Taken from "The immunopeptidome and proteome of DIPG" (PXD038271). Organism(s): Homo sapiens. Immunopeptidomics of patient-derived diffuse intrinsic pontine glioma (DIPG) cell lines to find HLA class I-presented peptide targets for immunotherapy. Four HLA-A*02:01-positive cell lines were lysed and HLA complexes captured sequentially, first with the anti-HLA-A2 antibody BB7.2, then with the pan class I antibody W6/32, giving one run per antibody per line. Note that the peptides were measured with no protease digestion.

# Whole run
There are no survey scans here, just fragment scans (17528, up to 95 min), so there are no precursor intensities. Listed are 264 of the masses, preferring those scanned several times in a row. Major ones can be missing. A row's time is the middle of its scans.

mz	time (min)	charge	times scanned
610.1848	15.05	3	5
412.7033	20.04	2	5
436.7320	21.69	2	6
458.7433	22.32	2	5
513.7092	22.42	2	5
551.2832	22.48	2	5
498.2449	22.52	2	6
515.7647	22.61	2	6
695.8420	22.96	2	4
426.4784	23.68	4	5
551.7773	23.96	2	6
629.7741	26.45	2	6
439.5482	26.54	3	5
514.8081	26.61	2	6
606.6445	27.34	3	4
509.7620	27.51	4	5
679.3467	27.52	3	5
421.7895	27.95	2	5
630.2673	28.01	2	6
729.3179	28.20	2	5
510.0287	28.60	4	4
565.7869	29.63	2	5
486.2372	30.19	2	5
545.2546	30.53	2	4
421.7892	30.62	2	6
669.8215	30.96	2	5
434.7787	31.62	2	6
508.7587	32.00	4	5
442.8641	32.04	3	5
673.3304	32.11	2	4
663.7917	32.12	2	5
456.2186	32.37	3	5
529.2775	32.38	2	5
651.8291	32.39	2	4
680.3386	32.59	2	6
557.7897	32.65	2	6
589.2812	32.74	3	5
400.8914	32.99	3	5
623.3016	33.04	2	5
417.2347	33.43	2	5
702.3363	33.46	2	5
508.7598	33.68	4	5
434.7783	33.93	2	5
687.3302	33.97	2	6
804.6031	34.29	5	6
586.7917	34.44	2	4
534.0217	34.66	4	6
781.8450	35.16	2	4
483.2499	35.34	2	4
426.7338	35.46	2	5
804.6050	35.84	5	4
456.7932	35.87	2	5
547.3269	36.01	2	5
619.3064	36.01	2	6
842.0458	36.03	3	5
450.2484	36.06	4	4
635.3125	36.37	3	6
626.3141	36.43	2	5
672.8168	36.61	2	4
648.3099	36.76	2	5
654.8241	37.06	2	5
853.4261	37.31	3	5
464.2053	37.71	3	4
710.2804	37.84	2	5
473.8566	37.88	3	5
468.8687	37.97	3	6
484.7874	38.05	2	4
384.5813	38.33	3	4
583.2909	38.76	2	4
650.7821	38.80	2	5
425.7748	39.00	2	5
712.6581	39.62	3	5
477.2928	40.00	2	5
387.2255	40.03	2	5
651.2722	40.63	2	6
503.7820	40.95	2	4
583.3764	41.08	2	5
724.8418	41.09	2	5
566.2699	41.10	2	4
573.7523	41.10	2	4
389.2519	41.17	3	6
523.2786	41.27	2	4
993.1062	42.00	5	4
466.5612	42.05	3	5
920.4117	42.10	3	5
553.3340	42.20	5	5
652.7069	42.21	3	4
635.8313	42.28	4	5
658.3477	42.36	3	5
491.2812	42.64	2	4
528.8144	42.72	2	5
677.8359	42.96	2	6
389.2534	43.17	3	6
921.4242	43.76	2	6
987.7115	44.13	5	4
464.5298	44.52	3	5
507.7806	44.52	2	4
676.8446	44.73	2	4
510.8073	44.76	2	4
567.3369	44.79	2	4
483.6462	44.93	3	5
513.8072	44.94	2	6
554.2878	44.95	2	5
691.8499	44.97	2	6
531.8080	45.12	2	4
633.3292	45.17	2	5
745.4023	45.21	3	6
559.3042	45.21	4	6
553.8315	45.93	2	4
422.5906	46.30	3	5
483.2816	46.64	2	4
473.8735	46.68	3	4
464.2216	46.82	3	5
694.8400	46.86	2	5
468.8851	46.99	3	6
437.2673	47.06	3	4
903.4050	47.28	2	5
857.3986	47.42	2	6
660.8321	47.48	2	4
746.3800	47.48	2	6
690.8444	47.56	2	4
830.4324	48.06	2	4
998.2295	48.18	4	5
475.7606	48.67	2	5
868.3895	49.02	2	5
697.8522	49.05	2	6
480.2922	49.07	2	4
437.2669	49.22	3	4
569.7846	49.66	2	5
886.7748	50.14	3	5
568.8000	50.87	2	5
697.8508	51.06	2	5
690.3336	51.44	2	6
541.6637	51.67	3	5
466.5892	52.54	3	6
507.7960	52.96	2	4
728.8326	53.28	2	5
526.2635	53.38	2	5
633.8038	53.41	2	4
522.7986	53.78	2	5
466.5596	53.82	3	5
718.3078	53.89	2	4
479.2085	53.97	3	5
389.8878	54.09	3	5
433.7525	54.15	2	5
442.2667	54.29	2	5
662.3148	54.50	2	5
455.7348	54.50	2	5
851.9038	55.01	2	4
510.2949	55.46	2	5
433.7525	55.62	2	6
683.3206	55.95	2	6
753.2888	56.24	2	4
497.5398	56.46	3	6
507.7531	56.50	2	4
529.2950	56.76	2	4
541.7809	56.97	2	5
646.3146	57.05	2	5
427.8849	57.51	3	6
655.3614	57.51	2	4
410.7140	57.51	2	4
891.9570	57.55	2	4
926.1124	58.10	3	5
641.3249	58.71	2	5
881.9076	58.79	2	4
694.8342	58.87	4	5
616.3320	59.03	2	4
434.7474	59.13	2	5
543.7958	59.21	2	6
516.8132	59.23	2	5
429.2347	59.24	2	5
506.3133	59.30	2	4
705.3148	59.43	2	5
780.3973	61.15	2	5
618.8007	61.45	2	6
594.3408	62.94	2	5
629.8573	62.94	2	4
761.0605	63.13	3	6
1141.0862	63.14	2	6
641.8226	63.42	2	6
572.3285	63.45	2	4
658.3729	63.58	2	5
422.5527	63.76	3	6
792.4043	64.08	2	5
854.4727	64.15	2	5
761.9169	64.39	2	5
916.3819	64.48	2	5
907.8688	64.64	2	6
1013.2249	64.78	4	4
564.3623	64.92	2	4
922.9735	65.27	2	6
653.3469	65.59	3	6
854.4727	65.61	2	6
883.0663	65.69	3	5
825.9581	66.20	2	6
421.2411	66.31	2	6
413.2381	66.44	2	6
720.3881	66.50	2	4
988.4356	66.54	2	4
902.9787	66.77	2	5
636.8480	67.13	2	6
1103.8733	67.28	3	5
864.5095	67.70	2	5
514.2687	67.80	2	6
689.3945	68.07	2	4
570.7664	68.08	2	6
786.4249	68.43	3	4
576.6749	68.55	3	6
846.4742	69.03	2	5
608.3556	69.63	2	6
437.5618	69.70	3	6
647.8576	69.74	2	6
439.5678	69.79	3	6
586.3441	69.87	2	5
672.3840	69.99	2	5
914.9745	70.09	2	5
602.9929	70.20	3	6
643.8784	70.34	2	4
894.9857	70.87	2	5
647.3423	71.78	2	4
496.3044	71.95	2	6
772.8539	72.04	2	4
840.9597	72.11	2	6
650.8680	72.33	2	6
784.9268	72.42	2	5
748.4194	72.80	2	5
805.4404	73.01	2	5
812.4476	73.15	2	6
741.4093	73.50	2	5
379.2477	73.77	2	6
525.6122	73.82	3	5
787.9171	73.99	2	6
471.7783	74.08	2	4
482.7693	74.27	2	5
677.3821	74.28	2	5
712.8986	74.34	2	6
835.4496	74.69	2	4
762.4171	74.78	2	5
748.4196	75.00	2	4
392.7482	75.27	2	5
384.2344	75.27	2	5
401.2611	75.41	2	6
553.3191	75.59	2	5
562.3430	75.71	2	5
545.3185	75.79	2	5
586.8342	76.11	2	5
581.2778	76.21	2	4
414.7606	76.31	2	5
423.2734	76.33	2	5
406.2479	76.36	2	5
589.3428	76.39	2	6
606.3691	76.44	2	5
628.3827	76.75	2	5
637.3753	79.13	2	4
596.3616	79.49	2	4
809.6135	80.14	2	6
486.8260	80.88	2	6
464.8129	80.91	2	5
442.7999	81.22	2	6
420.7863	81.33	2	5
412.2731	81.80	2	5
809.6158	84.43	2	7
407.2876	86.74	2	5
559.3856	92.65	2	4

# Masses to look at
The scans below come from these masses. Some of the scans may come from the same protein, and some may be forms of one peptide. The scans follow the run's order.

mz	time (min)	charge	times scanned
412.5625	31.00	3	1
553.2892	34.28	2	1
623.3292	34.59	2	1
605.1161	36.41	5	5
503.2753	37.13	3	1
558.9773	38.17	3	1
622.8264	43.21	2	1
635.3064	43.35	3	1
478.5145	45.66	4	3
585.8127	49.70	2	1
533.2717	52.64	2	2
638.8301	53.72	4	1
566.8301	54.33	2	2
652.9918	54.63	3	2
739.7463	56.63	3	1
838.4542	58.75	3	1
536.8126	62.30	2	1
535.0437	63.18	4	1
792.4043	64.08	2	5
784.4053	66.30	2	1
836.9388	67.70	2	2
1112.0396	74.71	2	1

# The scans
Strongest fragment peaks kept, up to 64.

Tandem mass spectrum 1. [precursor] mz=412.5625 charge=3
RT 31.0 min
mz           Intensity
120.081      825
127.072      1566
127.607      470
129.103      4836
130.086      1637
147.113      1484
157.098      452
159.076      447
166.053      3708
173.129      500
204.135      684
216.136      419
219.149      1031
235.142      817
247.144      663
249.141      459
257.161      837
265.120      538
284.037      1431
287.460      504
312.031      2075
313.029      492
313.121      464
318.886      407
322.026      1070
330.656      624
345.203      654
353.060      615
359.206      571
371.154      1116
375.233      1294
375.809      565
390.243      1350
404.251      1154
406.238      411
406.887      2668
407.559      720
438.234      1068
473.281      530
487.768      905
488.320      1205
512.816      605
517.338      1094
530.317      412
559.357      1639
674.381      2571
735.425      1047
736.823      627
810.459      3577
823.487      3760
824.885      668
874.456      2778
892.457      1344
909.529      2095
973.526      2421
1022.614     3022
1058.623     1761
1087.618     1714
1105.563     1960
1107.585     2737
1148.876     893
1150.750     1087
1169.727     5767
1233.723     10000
Assignments:
- 375.233: y(3)+
- 488.320: y(4)+
- 559.357: y(5)+
- 674.381: y(6)+
- 892.457: y(8)+
- 1107.585: y(10)+
- 216.136: b(2)+
- 330.656: b(6)-NH3++
- 406.887: parent-NH3+++
Best hit: KSKSMDAIRSL, almost certain
From: ATP-dependent RNA helicase DDX50 (DDX50, Q9BQ39)

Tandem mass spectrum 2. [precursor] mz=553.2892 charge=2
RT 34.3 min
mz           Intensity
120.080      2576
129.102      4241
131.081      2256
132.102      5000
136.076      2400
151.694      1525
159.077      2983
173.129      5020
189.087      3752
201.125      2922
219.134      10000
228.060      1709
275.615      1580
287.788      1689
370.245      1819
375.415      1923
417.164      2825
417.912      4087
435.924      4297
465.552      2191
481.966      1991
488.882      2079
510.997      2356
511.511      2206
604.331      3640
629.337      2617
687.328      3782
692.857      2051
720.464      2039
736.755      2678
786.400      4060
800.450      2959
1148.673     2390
Assignments:
- 132.102: y(1)+
- 219.134: y(2)+
- 159.077: b(2)+
- 417.164: b(4)+
- 687.328: b(7)+
- 786.400: b(8)+
- 201.125: y(2)-H2O+
- 800.450: y(8)-H2O+
- 131.081: a(2)+
- 370.245: internal-KAAV
Best hit: SAEEKAAVTSL, almost certain
From: Hemoglobin fetal subunit beta (P02081, Bos taurus) (or a close relative), a common contaminant

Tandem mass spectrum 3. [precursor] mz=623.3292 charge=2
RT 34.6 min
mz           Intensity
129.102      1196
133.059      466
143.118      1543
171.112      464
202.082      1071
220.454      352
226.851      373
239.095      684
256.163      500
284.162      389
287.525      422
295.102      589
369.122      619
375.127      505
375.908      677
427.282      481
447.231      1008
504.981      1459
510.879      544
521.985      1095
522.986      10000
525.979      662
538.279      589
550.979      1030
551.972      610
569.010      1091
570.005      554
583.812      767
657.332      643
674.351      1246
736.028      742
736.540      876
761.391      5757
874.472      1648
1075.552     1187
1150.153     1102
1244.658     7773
Assignments:
- 133.059: y(1)+
- 447.231: y(4)+
- 674.351: y(6)+
- 761.391: y(7)+
- 874.472: y(8)+
- 1075.552: y(10)+
- 538.279: y(10)++
- 171.112: b(2)+
- 202.082: y(2)-H2O+
- 657.332: y(6)-NH3+
- 143.118: a(2)+
Best hit: GISNLSQVRASN, almost certain
From: Structural maintenance of chromosomes protein 2 (SMC2, O95347)

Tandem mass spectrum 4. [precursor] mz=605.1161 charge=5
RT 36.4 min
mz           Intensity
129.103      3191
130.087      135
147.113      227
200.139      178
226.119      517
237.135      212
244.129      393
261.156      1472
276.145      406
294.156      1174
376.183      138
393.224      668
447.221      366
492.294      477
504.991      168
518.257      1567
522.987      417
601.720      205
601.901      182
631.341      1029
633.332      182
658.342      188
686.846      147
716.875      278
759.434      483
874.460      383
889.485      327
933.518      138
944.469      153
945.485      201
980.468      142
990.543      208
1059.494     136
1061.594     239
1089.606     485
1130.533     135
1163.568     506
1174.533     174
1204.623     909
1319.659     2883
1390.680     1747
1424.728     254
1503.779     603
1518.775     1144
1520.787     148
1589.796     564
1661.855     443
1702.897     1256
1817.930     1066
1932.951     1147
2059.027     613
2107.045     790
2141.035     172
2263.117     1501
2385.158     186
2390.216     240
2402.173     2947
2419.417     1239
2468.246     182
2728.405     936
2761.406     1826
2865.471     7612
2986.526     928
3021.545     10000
Assignments: -
Best hit: unknown

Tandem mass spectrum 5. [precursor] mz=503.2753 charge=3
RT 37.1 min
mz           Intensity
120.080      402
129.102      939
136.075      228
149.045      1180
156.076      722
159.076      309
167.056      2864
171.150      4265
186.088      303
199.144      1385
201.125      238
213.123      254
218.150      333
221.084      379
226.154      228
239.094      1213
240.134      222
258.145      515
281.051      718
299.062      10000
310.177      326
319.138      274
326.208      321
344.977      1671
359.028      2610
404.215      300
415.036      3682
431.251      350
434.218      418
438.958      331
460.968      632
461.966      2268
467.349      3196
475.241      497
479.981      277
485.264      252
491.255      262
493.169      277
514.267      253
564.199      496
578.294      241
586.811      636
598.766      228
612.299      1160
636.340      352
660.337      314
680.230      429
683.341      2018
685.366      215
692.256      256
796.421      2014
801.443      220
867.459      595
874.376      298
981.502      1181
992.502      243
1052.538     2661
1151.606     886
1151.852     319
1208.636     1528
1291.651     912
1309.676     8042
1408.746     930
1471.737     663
Assignments:
- 156.076: y(1)+
- 319.138: y(2)+
- 475.241: y(3)+
- 612.299: y(4)+
- 683.341: y(5)+
- 796.421: y(6)+
- 867.459: y(7)+
- 981.502: y(8)+
- 491.255: y(8)++
- 1052.538: y(9)+
- 1151.606: y(10)+
- 1208.636: y(11)+
- 1309.676: y(12)+
- 1408.746: y(13)+
- 199.144: b(2)+
- 171.150: a(2)+
- 159.076: internal-TG
- 186.088: internal-AN
- 201.125: internal-VT
- 240.134: internal-VTG-H2O
- 258.145: internal-VTG
- 136.075: imm. Y
Best hit: VVTGVANALAHRYH, almost certain
From: Hemoglobin fetal subunit beta (P02081, Bos taurus) (or a close relative), a common contaminant

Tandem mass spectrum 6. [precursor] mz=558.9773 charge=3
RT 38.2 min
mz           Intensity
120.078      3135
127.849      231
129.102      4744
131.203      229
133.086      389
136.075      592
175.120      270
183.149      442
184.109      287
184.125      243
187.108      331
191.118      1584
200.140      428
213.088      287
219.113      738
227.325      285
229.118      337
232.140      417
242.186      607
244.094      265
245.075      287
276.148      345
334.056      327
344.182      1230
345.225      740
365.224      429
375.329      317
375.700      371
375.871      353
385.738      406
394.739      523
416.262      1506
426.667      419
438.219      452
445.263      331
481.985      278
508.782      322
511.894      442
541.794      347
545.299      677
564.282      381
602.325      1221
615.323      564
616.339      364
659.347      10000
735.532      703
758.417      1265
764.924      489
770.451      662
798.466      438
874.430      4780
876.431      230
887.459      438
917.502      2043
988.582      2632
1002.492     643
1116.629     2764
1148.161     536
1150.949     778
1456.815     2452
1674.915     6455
Assignments:
- 175.120: y(1)+
- 232.140: y(2)+
- 345.225: y(3)+
- 416.262: y(4)+
- 545.299: y(5)+
- 602.325: y(6)+
- 659.347: y(7)+
- 758.417: y(8)+
- 887.459: y(9)+
- 1002.492: y(10)+
- 615.323: y(12)++
- 1456.815: y(14)+
- 219.113: b(2)+
- 394.739: b(7)++
- 917.502: b(8)+
- 770.451: b(7)-H2O+
- 385.738: b(7)-H2O++
- 191.118: a(2)+
- 1674.915: parent+
- 244.094: internal-GGE
Best hit: FAKVKVDEVGGEALGR, almost certain
From: Hemoglobin fetal subunit beta (P02081, Bos taurus) (or a close relative), a common contaminant

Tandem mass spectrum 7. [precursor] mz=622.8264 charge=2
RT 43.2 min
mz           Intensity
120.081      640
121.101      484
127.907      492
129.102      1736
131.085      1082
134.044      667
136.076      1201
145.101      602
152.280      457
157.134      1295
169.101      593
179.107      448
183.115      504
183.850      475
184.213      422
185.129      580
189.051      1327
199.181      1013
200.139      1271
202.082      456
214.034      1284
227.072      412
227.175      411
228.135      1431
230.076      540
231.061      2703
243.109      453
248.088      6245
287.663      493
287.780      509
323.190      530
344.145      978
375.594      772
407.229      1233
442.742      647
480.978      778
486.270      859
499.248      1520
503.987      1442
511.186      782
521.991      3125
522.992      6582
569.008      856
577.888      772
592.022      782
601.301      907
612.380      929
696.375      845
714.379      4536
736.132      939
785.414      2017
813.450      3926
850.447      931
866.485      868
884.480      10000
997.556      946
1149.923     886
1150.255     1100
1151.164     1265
Assignments:
- 134.044: y(1)+
- 248.088: y(2)+
- 202.082: b(2)+
- 486.270: b(5)+
- 601.301: b(6)+
- 714.379: b(7)+
- 813.450: b(8)+
- 407.229: b(8)++
- 884.480: b(9)+
- 442.742: b(9)++
- 997.556: b(10)+
- 230.076: y(2)-H2O+
- 231.061: y(2)-NH3+
- 344.145: y(3)-NH3+
- 696.375: b(7)-H2O+
- 866.485: b(9)-H2O+
- 157.134: internal-AI-CO
- 185.129: internal-AI
- 200.139: internal-IN-CO
- 228.135: internal-IN
Best hit: NSGKVDIVAIND, almost certain
From: Glyceraldehyde-3-phosphate dehydrogenase (GAPDH, P04406)

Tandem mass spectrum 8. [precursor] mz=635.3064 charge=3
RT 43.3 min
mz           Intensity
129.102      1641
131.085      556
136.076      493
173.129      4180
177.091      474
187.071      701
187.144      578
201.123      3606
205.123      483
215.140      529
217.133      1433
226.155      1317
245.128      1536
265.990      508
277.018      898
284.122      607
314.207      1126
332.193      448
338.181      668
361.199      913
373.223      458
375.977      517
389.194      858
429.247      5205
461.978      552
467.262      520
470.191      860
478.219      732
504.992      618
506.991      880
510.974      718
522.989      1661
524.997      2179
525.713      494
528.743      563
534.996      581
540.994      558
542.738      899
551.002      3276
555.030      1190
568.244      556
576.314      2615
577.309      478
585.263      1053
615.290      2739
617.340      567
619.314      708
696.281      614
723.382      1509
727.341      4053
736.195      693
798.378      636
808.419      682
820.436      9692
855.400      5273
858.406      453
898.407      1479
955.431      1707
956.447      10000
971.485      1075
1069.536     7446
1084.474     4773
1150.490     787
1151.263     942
Assignments:
- 332.193: y(3)+
- 429.247: y(4)+
- 576.314: y(5)+
- 723.382: y(6)+
- 820.436: y(7)+
- 389.194: b(4)+
- 615.290: b(6)+
- 898.407: b(9)+
- 955.431: b(10)+
- 478.219: b(10)++
- 1084.474: b(11)+
- 542.738: b(11)++
- 187.071: y(2)-NH3+
- 361.199: a(4)+
- 284.122: internal-EPG
- 373.223: internal-FPK
- 470.191: internal-PGEGE
Best hit: PGPHPEPGEGEPFFPKGQ, almost certain
From: Sodium/hydrogen exchanger 1 (SLC9A1, P19634)

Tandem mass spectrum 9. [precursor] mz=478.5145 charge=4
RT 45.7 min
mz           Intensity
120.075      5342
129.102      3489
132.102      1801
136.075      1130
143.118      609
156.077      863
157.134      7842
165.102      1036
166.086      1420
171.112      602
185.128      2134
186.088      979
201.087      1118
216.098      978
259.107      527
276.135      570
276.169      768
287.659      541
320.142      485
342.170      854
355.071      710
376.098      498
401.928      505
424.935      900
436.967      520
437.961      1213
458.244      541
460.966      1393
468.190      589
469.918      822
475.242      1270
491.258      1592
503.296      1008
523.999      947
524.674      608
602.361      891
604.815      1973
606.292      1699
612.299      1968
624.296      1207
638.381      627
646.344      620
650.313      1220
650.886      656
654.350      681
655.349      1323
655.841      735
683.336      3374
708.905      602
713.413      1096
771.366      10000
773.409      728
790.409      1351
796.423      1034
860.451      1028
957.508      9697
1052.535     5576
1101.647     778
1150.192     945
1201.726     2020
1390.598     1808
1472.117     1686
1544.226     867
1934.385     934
Compared with scan 5, the neutral mass is about 403.22 Da heavier. Recurring here: that scan's y(1)+, y(3)+, y(4)+, y(5)+, y(6)+, y(8)++ and y(9)+. Moved by the same mass: that scan's b(2)+ to 602.361 (b(5)+ here).
Assignments:
- 156.077: y(1)+
- 475.242: y(3)+
- 612.299: y(4)+
- 683.336: y(5)+
- 342.170: y(5)++
- 796.423: y(6)+
- 491.258: y(8)++
- 1052.535: y(9)+
- 604.815: y(11)++
- 655.349: y(12)++
- 276.135: b(2)+
- 503.296: b(4)+
- 602.361: b(5)+
- 646.344: y(12)-H2O++
- 259.107: b(2)-NH3+
- 136.075: imm. Y
Best hit: FQKVVTGVANALAHRYH, almost certain
From: Hemoglobin fetal subunit beta (P02081, Bos taurus) (or a close relative), a common contaminant

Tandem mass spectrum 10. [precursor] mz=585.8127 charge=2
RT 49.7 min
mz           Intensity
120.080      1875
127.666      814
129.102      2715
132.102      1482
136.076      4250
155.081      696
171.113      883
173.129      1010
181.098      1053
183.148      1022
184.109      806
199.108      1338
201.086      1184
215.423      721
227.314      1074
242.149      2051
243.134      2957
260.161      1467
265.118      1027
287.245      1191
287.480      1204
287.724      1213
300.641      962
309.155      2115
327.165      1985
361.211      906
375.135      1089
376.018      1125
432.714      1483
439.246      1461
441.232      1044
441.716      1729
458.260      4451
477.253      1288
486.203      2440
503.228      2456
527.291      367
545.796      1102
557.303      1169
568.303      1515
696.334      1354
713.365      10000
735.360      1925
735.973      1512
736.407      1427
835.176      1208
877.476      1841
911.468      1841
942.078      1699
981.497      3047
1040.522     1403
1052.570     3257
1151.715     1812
Assignments:
- 132.102: y(1)+
- 260.161: y(2)+
- 361.211: y(3)+
- 458.260: y(4)+
- 503.228: b(4)+
- 300.641: b(5)++
- 713.365: b(6)+
- 911.468: b(8)+
- 242.149: y(2)-H2O+
- 243.134: y(2)-NH3+
- 441.232: y(4)-NH3+
- 486.203: b(4)-NH3+
- 696.334: b(6)-NH3+
- 309.155: internal-PTQ-H2O
- 327.165: internal-PTQ
- 375.135: internal-EMN
Best hit: KEMNPLPTQL, almost certain
From: Hormonally up-regulated neu tumor-associated kinase (HUNK, P57058)

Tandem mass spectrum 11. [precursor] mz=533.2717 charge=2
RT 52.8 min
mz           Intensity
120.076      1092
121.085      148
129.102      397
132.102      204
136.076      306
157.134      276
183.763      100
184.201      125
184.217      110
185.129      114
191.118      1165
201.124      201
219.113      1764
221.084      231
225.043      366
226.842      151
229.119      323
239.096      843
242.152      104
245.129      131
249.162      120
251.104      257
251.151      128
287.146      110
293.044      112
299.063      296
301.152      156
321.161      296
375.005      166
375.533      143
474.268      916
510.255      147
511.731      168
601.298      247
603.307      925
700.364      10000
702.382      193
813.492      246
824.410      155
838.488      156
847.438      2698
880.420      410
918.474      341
Assignments:
- 474.268: y(4)+
- 603.307: y(5)+
- 700.364: y(6)+
- 847.438: y(7)+
- 918.474: y(8)+
- 219.113: b(2)+
- 229.119: y(2)-H2O+
- 191.118: a(2)+
- 245.129: internal-FP
Best hit: FAFPEAREV, almost certain
From: Transmembrane protein 132B (TMEM132B, Q14DG7)

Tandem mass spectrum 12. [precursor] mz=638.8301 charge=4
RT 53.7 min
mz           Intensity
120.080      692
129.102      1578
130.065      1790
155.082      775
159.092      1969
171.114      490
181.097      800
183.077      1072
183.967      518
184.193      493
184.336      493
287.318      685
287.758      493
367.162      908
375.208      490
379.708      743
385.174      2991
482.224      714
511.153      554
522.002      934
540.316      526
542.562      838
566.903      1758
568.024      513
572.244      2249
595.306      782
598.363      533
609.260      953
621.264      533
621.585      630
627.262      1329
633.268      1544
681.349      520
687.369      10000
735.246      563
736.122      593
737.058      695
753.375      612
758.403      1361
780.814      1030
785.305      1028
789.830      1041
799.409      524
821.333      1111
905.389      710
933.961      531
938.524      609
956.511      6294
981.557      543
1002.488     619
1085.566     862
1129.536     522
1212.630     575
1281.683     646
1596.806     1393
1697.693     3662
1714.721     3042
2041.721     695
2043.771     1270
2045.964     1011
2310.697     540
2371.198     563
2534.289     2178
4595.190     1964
Assignments:
- 687.369: y(6)+
- 758.403: y(7)+
- 379.708: y(7)++
- 956.511: y(9)+
- 1085.566: y(10)+
- 155.082: b(2)+
- 385.174: b(4)+
- 482.224: b(5)+
- 595.306: b(6)+
- 753.375: b(8)+
- 1281.683: b(12)+
- 1596.806: b(14)+
- 367.162: b(4)-H2O+
- 540.316: internal-PEKGK
- 159.092: imm. W
Best hit: PGTEPLGTTKWLWEPTAPEKGKE, highly likely
From: Testis-expressed protein 264 (TEX264, Q9Y6I9)

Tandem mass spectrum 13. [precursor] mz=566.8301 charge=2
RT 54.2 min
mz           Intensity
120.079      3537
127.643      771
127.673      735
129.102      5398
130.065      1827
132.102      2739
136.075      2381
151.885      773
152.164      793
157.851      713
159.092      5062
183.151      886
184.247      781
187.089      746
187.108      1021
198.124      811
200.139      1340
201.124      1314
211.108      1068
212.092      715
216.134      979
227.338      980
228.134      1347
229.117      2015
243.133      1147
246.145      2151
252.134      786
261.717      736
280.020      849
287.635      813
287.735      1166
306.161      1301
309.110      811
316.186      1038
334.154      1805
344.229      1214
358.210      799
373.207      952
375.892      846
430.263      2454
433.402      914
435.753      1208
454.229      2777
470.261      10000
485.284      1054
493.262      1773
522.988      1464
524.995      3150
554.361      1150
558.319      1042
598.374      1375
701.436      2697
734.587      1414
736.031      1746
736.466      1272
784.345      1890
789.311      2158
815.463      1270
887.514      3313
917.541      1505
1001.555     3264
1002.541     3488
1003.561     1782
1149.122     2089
Assignments:
- 132.102: y(1)+
- 246.145: y(2)+
- 216.134: b(2)+
- 344.229: b(3)+
- 554.361: b(5)+
- 701.436: b(6)+
- 887.514: b(7)+
- 1001.555: b(8)+
- 228.134: y(2)-H2O+
- 229.117: y(2)-NH3+
- 198.124: b(2)-H2O+
- 558.319: parent-NH3++
- 358.210: internal-PIF
- 120.079: imm. F
- 159.092: imm. W
Best hit: KSKPIFWNL, almost certain
From: Dol-P-Glc:Glc(2)Man(9)GlcNAc(2)-PP-Dol alpha-1,2-glucosyltransferase (ALG10B, Q5I7T1)

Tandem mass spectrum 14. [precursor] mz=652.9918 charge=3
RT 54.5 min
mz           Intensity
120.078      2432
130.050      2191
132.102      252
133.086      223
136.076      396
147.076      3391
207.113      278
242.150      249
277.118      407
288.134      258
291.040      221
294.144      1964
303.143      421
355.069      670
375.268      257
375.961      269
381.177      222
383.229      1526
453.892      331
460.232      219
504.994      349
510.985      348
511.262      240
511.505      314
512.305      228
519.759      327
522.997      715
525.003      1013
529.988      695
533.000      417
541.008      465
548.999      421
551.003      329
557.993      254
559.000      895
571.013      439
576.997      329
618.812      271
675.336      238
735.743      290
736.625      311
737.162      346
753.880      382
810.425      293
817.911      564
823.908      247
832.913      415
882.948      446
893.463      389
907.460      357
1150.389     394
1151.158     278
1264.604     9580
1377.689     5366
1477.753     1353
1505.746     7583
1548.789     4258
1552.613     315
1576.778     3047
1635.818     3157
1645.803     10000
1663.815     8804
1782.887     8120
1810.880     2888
Assignments:
- 147.076: y(1)+
- 294.144: y(2)+
- 381.177: y(3)+
- 519.759: b(9)++
- 1264.604: b(11)+
- 1377.689: b(12)+
- 1505.746: b(13)+
- 1576.778: b(14)+
- 1663.815: b(15)+
- 1810.880: b(16)+
- 130.050: y(1)-NH3+
- 277.118: y(2)-NH3+
- 1645.803: b(15)-H2O+
- 1477.753: a(13)+
- 1548.789: a(14)+
- 1635.818: a(15)+
- 1782.887: a(16)+
- 242.150: internal-LQ
Best hit: ARRFGSEFSPELQASFQ, highly likely
From: Hemoglobin fetal subunit beta (P02081, Bos taurus) (or a close relative), a common contaminant

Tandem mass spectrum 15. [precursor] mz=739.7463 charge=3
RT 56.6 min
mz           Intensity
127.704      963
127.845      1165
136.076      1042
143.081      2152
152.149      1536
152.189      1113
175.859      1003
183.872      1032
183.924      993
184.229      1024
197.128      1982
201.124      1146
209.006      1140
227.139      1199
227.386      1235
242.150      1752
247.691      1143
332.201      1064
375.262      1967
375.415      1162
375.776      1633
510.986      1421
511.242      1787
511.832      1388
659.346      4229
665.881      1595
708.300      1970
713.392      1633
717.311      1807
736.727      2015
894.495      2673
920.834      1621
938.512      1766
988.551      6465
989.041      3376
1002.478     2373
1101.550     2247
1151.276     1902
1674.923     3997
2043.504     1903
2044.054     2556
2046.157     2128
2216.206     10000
Against scan 6, the neutral mass is about 542.31 Da heavier. Recurring here: that scan's y(7)+ and y(10)+. Shifted by that mass, divided by the ion's charge: that scan's b(7)++ to 665.881 (b(13)++ here).
Assignments:
- 659.346: y(7)+
- 1002.478: y(10)+
- 1101.550: y(11)+
- 1674.923: y(16)+
- 894.495: y(17)++
- 988.551: y(19)++
- 143.081: b(2)+
- 242.150: b(3)+
- 665.881: b(13)++
Best hit: AAVTSLFAKVKVDEVGGEALGR, highly likely
From: Hemoglobin fetal subunit beta (P02081, Bos taurus) (or a close relative), a common contaminant

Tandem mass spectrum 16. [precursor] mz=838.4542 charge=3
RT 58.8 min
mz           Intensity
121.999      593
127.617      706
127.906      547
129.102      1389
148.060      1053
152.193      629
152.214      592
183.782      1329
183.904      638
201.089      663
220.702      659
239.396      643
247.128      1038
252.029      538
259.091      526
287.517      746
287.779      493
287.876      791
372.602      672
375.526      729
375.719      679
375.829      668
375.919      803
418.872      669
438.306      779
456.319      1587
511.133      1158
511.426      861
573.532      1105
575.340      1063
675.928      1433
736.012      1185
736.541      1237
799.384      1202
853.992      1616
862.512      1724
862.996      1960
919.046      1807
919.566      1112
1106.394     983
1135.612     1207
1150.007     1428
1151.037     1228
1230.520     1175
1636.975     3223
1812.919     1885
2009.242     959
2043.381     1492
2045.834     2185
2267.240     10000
Assignments:
- 148.060: y(1)+
- 247.128: y(2)+
- 456.319: b(4)+
- 675.928: b(12)++
- 1636.975: b(15)+
- 862.512: b(16)++
- 919.046: b(17)++
- 2267.240: b(21)+
- 438.306: b(4)-H2O+
- 853.992: b(16)-NH3++
Best hit: LTKLPTISQRIVSAQSLAEDDVE, highly likely
From: Mitochondrial import receptor subunit TOM20 homolog (TOMM20, Q15388)

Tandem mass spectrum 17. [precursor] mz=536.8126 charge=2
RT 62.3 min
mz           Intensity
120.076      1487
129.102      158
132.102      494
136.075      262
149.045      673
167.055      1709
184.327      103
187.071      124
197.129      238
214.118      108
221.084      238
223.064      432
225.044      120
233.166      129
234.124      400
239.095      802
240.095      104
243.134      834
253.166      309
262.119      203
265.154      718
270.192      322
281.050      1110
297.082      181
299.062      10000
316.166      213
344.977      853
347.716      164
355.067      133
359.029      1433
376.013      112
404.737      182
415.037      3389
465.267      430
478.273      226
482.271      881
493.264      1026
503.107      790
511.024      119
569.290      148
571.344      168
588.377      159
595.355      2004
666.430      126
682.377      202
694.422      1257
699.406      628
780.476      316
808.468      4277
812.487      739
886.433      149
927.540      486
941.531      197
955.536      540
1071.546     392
Assignments:
- 265.154: y(2)+
- 270.192: b(2)+
- 482.271: b(4)+
- 595.355: b(5)+
- 694.422: b(6)+
- 347.716: b(6)++
- 808.468: b(7)+
- 404.737: b(7)++
- 955.536: b(8)+
- 253.166: b(2)-NH3+
- 666.430: a(6)+
- 780.476: a(7)+
- 927.540: a(8)+
Best hit: IRPDIVNFV, almost certain
From: Large ribosomal subunit protein uL4 (RPL4, P36578)

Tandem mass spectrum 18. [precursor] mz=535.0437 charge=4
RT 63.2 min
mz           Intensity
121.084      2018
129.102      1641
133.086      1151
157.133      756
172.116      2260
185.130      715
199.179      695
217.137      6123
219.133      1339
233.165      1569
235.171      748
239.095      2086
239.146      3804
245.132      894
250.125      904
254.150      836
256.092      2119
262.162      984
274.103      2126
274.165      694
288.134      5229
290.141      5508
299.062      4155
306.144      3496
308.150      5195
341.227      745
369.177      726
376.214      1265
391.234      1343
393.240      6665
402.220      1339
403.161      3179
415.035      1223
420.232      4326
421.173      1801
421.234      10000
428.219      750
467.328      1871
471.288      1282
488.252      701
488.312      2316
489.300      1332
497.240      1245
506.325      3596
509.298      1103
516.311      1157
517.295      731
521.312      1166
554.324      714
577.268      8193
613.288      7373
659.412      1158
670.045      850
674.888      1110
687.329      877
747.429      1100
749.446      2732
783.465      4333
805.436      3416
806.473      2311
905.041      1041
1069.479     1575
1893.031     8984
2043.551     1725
Assignments:
- 659.412: y(6)+
- 806.473: y(7)+
- 554.324: y(10)++
- 674.888: y(13)++
- 1893.031: y(18)+
- 245.132: b(2)+
- 217.137: a(2)+
Best hit: MLSAEEKAAVTSLFAKVKVD, highly likely
From: Hemoglobin fetal subunit beta (P02081, Bos taurus) (or a close relative), a common contaminant

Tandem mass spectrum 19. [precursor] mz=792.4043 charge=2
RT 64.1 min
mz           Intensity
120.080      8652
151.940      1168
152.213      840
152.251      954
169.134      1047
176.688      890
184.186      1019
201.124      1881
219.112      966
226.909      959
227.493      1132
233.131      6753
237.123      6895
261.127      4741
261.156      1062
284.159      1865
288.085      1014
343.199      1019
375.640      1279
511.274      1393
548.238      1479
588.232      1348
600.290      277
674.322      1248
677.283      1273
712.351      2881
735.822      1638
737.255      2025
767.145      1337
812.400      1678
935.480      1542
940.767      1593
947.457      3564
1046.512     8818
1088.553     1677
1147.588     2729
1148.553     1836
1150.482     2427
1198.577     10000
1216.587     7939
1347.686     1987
Assignments:
- 237.123: y(2)+
- 261.127: b(2)+
- 548.238: b(5)+
- 677.283: b(6)+
- 947.457: b(9)+
- 1046.512: b(10)+
- 1147.588: b(11)+
- 1347.686: b(13)+
- 219.112: y(2)-H2O+
- 284.159: b(3)-CH4SO+
- 1216.587: b(12)-H2O+
- 233.131: a(2)+
- 201.124: internal-LS
- 343.199: internal-AAVT
- 120.080: imm. F
Best hit: M[Oxidation]LSAEEKAAVTSLFA, almost certain
From: Hemoglobin fetal subunit beta (P02081, Bos taurus) (or a close relative), a common contaminant

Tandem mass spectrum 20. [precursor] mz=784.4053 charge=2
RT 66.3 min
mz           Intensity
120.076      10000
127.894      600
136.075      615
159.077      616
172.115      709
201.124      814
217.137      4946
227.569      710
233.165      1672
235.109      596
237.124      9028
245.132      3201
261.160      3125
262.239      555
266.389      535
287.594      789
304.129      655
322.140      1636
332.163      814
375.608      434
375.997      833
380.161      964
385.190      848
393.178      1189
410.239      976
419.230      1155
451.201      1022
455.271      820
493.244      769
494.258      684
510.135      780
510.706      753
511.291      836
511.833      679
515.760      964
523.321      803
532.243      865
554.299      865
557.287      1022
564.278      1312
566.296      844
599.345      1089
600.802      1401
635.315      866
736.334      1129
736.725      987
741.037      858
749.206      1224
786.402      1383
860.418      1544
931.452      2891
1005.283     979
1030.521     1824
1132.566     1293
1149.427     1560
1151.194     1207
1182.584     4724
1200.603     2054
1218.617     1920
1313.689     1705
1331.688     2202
Relative to scan 19, this peptide measures about 16.00 Da lighter. The peaks in common include that scan's y(2)+. Shifted by that mass: that scan's b(2)+ to 245.132, b(5)+ to 532.243, b(9)+ to 931.452, b(10)+ to 1030.521, b(13)+ to 1331.688.
Assignments:
- 237.124: y(2)+
- 245.132: b(2)+
- 332.163: b(3)+
- 532.243: b(5)+
- 860.418: b(8)+
- 931.452: b(9)+
- 1030.521: b(10)+
- 515.760: b(10)++
- 566.296: b(11)++
- 1218.617: b(12)+
- 1331.688: b(13)+
- 419.230: y(4)-H2O+
- 385.190: b(4)-H2O+
- 557.287: b(11)-H2O++
- 1200.603: b(12)-H2O+
- 600.802: b(12)-H2O++
- 1313.689: b(13)-H2O+
- 217.137: a(2)+
- 159.077: internal-SA
- 201.124: internal-LS
- 233.165: internal-LF-CO
- 261.160: internal-LF
Best hit: MLSAEEKAAVTSLFA, almost certain
From: Hemoglobin fetal subunit beta (P02081, Bos taurus) (or a close relative), a common contaminant

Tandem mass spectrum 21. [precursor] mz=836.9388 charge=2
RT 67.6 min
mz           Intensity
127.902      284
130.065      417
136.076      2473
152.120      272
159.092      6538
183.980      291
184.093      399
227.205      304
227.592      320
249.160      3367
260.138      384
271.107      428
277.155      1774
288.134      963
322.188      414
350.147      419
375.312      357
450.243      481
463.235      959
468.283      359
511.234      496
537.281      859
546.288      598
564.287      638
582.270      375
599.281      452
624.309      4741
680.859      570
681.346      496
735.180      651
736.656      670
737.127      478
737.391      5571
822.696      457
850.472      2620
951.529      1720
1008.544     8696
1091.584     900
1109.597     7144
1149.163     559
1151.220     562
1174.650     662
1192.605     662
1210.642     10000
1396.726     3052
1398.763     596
Assignments:
- 322.188: y(2)+
- 450.243: y(3)+
- 537.281: y(4)+
- 624.309: y(5)+
- 737.391: y(6)+
- 850.472: y(7)+
- 951.529: y(8)+
- 1008.544: y(9)+
- 1109.597: y(10)+
- 1210.642: y(11)+
- 1396.726: y(12)+
- 277.155: b(2)+
- 463.235: b(3)+
- 564.287: b(4)+
- 1091.584: y(10)-H2O+
- 546.288: y(10)-H2O++
- 249.160: a(2)+
- 260.138: internal-WT-CO
- 288.134: internal-WT
- 350.147: internal-YW
- 136.076: imm. Y
- 159.092: imm. W
Best hit: LYWTTGTIISSQRF, almost certain
From: Epoxide hydrolase 1 (EPHX1, P07099)

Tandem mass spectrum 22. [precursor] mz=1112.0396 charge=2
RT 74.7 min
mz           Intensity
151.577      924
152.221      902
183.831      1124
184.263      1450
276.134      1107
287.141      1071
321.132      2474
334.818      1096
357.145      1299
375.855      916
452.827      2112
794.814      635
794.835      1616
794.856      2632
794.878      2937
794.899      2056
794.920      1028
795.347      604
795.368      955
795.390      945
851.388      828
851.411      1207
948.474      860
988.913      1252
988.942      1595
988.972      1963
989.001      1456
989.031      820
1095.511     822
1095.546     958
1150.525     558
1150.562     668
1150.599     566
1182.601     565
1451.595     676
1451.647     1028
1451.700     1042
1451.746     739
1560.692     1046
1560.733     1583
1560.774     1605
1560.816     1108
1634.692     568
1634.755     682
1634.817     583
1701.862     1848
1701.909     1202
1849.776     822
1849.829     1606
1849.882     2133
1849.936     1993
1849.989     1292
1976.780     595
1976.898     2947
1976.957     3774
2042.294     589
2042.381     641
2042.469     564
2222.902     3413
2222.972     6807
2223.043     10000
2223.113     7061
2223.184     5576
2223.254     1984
Assignments:
- 794.899: y(14)++
- 948.474: b(8)+
- 1095.546: b(9)+
- 1182.601: b(10)+
- 1451.700: b(13)+
- 794.878: b(14)++
- 851.411: b(15)++
- 1976.957: b(17)+
- 988.972: b(17)++
Best hit: [Acetyl]-SYDRAITVFSPDGHLFQVE, highly likely
From: Proteasome subunit alpha type-7 (PSMA7, O14818)

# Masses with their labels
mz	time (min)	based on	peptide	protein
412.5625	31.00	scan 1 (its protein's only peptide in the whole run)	KSKSMDAIRSL	DDX50 (rests on one peptide)
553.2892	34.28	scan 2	SAEEKAAVTSL	Hemoglobin fetal subunit beta (P02081) of Bos taurus (or a close relative), a contaminant
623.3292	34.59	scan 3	GISNLSQVRASN	SMC2
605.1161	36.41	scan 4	unknown	-
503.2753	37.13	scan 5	VVTGVANALAHRYH	Hemoglobin fetal subunit beta (P02081) of Bos taurus (or a close relative), a contaminant
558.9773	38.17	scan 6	FAKVKVDEVGGEALGR	Hemoglobin fetal subunit beta (P02081) of Bos taurus (or a close relative), a contaminant
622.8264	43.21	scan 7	NSGKVDIVAIND	GAPDH
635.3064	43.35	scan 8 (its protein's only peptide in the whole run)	PGPHPEPGEGEPFFPKGQ	SLC9A1 (rests on one peptide)
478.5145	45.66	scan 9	FQKVVTGVANALAHRYH	Hemoglobin fetal subunit beta (P02081) of Bos taurus (or a close relative), a contaminant
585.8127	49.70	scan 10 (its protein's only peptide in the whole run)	KEMNPLPTQL	HUNK (rests on one peptide)
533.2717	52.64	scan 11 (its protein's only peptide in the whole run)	FAFPEAREV	TMEM132B (rests on one peptide)
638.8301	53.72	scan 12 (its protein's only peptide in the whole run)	PGTEPLGTTKWLWEPTAPEKGKE	TEX264 (rests on one peptide)
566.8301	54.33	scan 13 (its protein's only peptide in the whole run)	KSKPIFWNL	ALG10B (rests on one peptide)
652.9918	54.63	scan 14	ARRFGSEFSPELQASFQ	Hemoglobin fetal subunit beta (P02081) of Bos taurus (or a close relative), a contaminant
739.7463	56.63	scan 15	AAVTSLFAKVKVDEVGGEALGR	Hemoglobin fetal subunit beta (P02081) of Bos taurus (or a close relative), a contaminant
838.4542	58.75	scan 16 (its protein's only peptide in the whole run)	LTKLPTISQRIVSAQSLAEDDVE	TOMM20 (rests on one peptide)
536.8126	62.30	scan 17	IRPDIVNFV	RPL4
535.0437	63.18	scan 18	MLSAEEKAAVTSLFAKVKVD	Hemoglobin fetal subunit beta (P02081) of Bos taurus (or a close relative), a contaminant
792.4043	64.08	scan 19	M[Oxidation]LSAEEKAAVTSLFA	Hemoglobin fetal subunit beta (P02081) of Bos taurus (or a close relative), a contaminant
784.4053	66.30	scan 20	MLSAEEKAAVTSLFA	Hemoglobin fetal subunit beta (P02081) of Bos taurus (or a close relative), a contaminant
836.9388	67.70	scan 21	LYWTTGTIISSQRF	EPHX1
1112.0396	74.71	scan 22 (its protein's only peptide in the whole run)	[Acetyl]-SYDRAITVFSPDGHLFQVE	PSMA7 (rests on one peptide)

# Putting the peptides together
- Scans 2, 5, 6, 9, 14, 15, 18, 19 and 20: 8 peptides of Hemoglobin fetal subunit beta (P02081, Bos taurus), a common contaminant. These scans cover residues 1-29 and 114-145 of its 145 residues.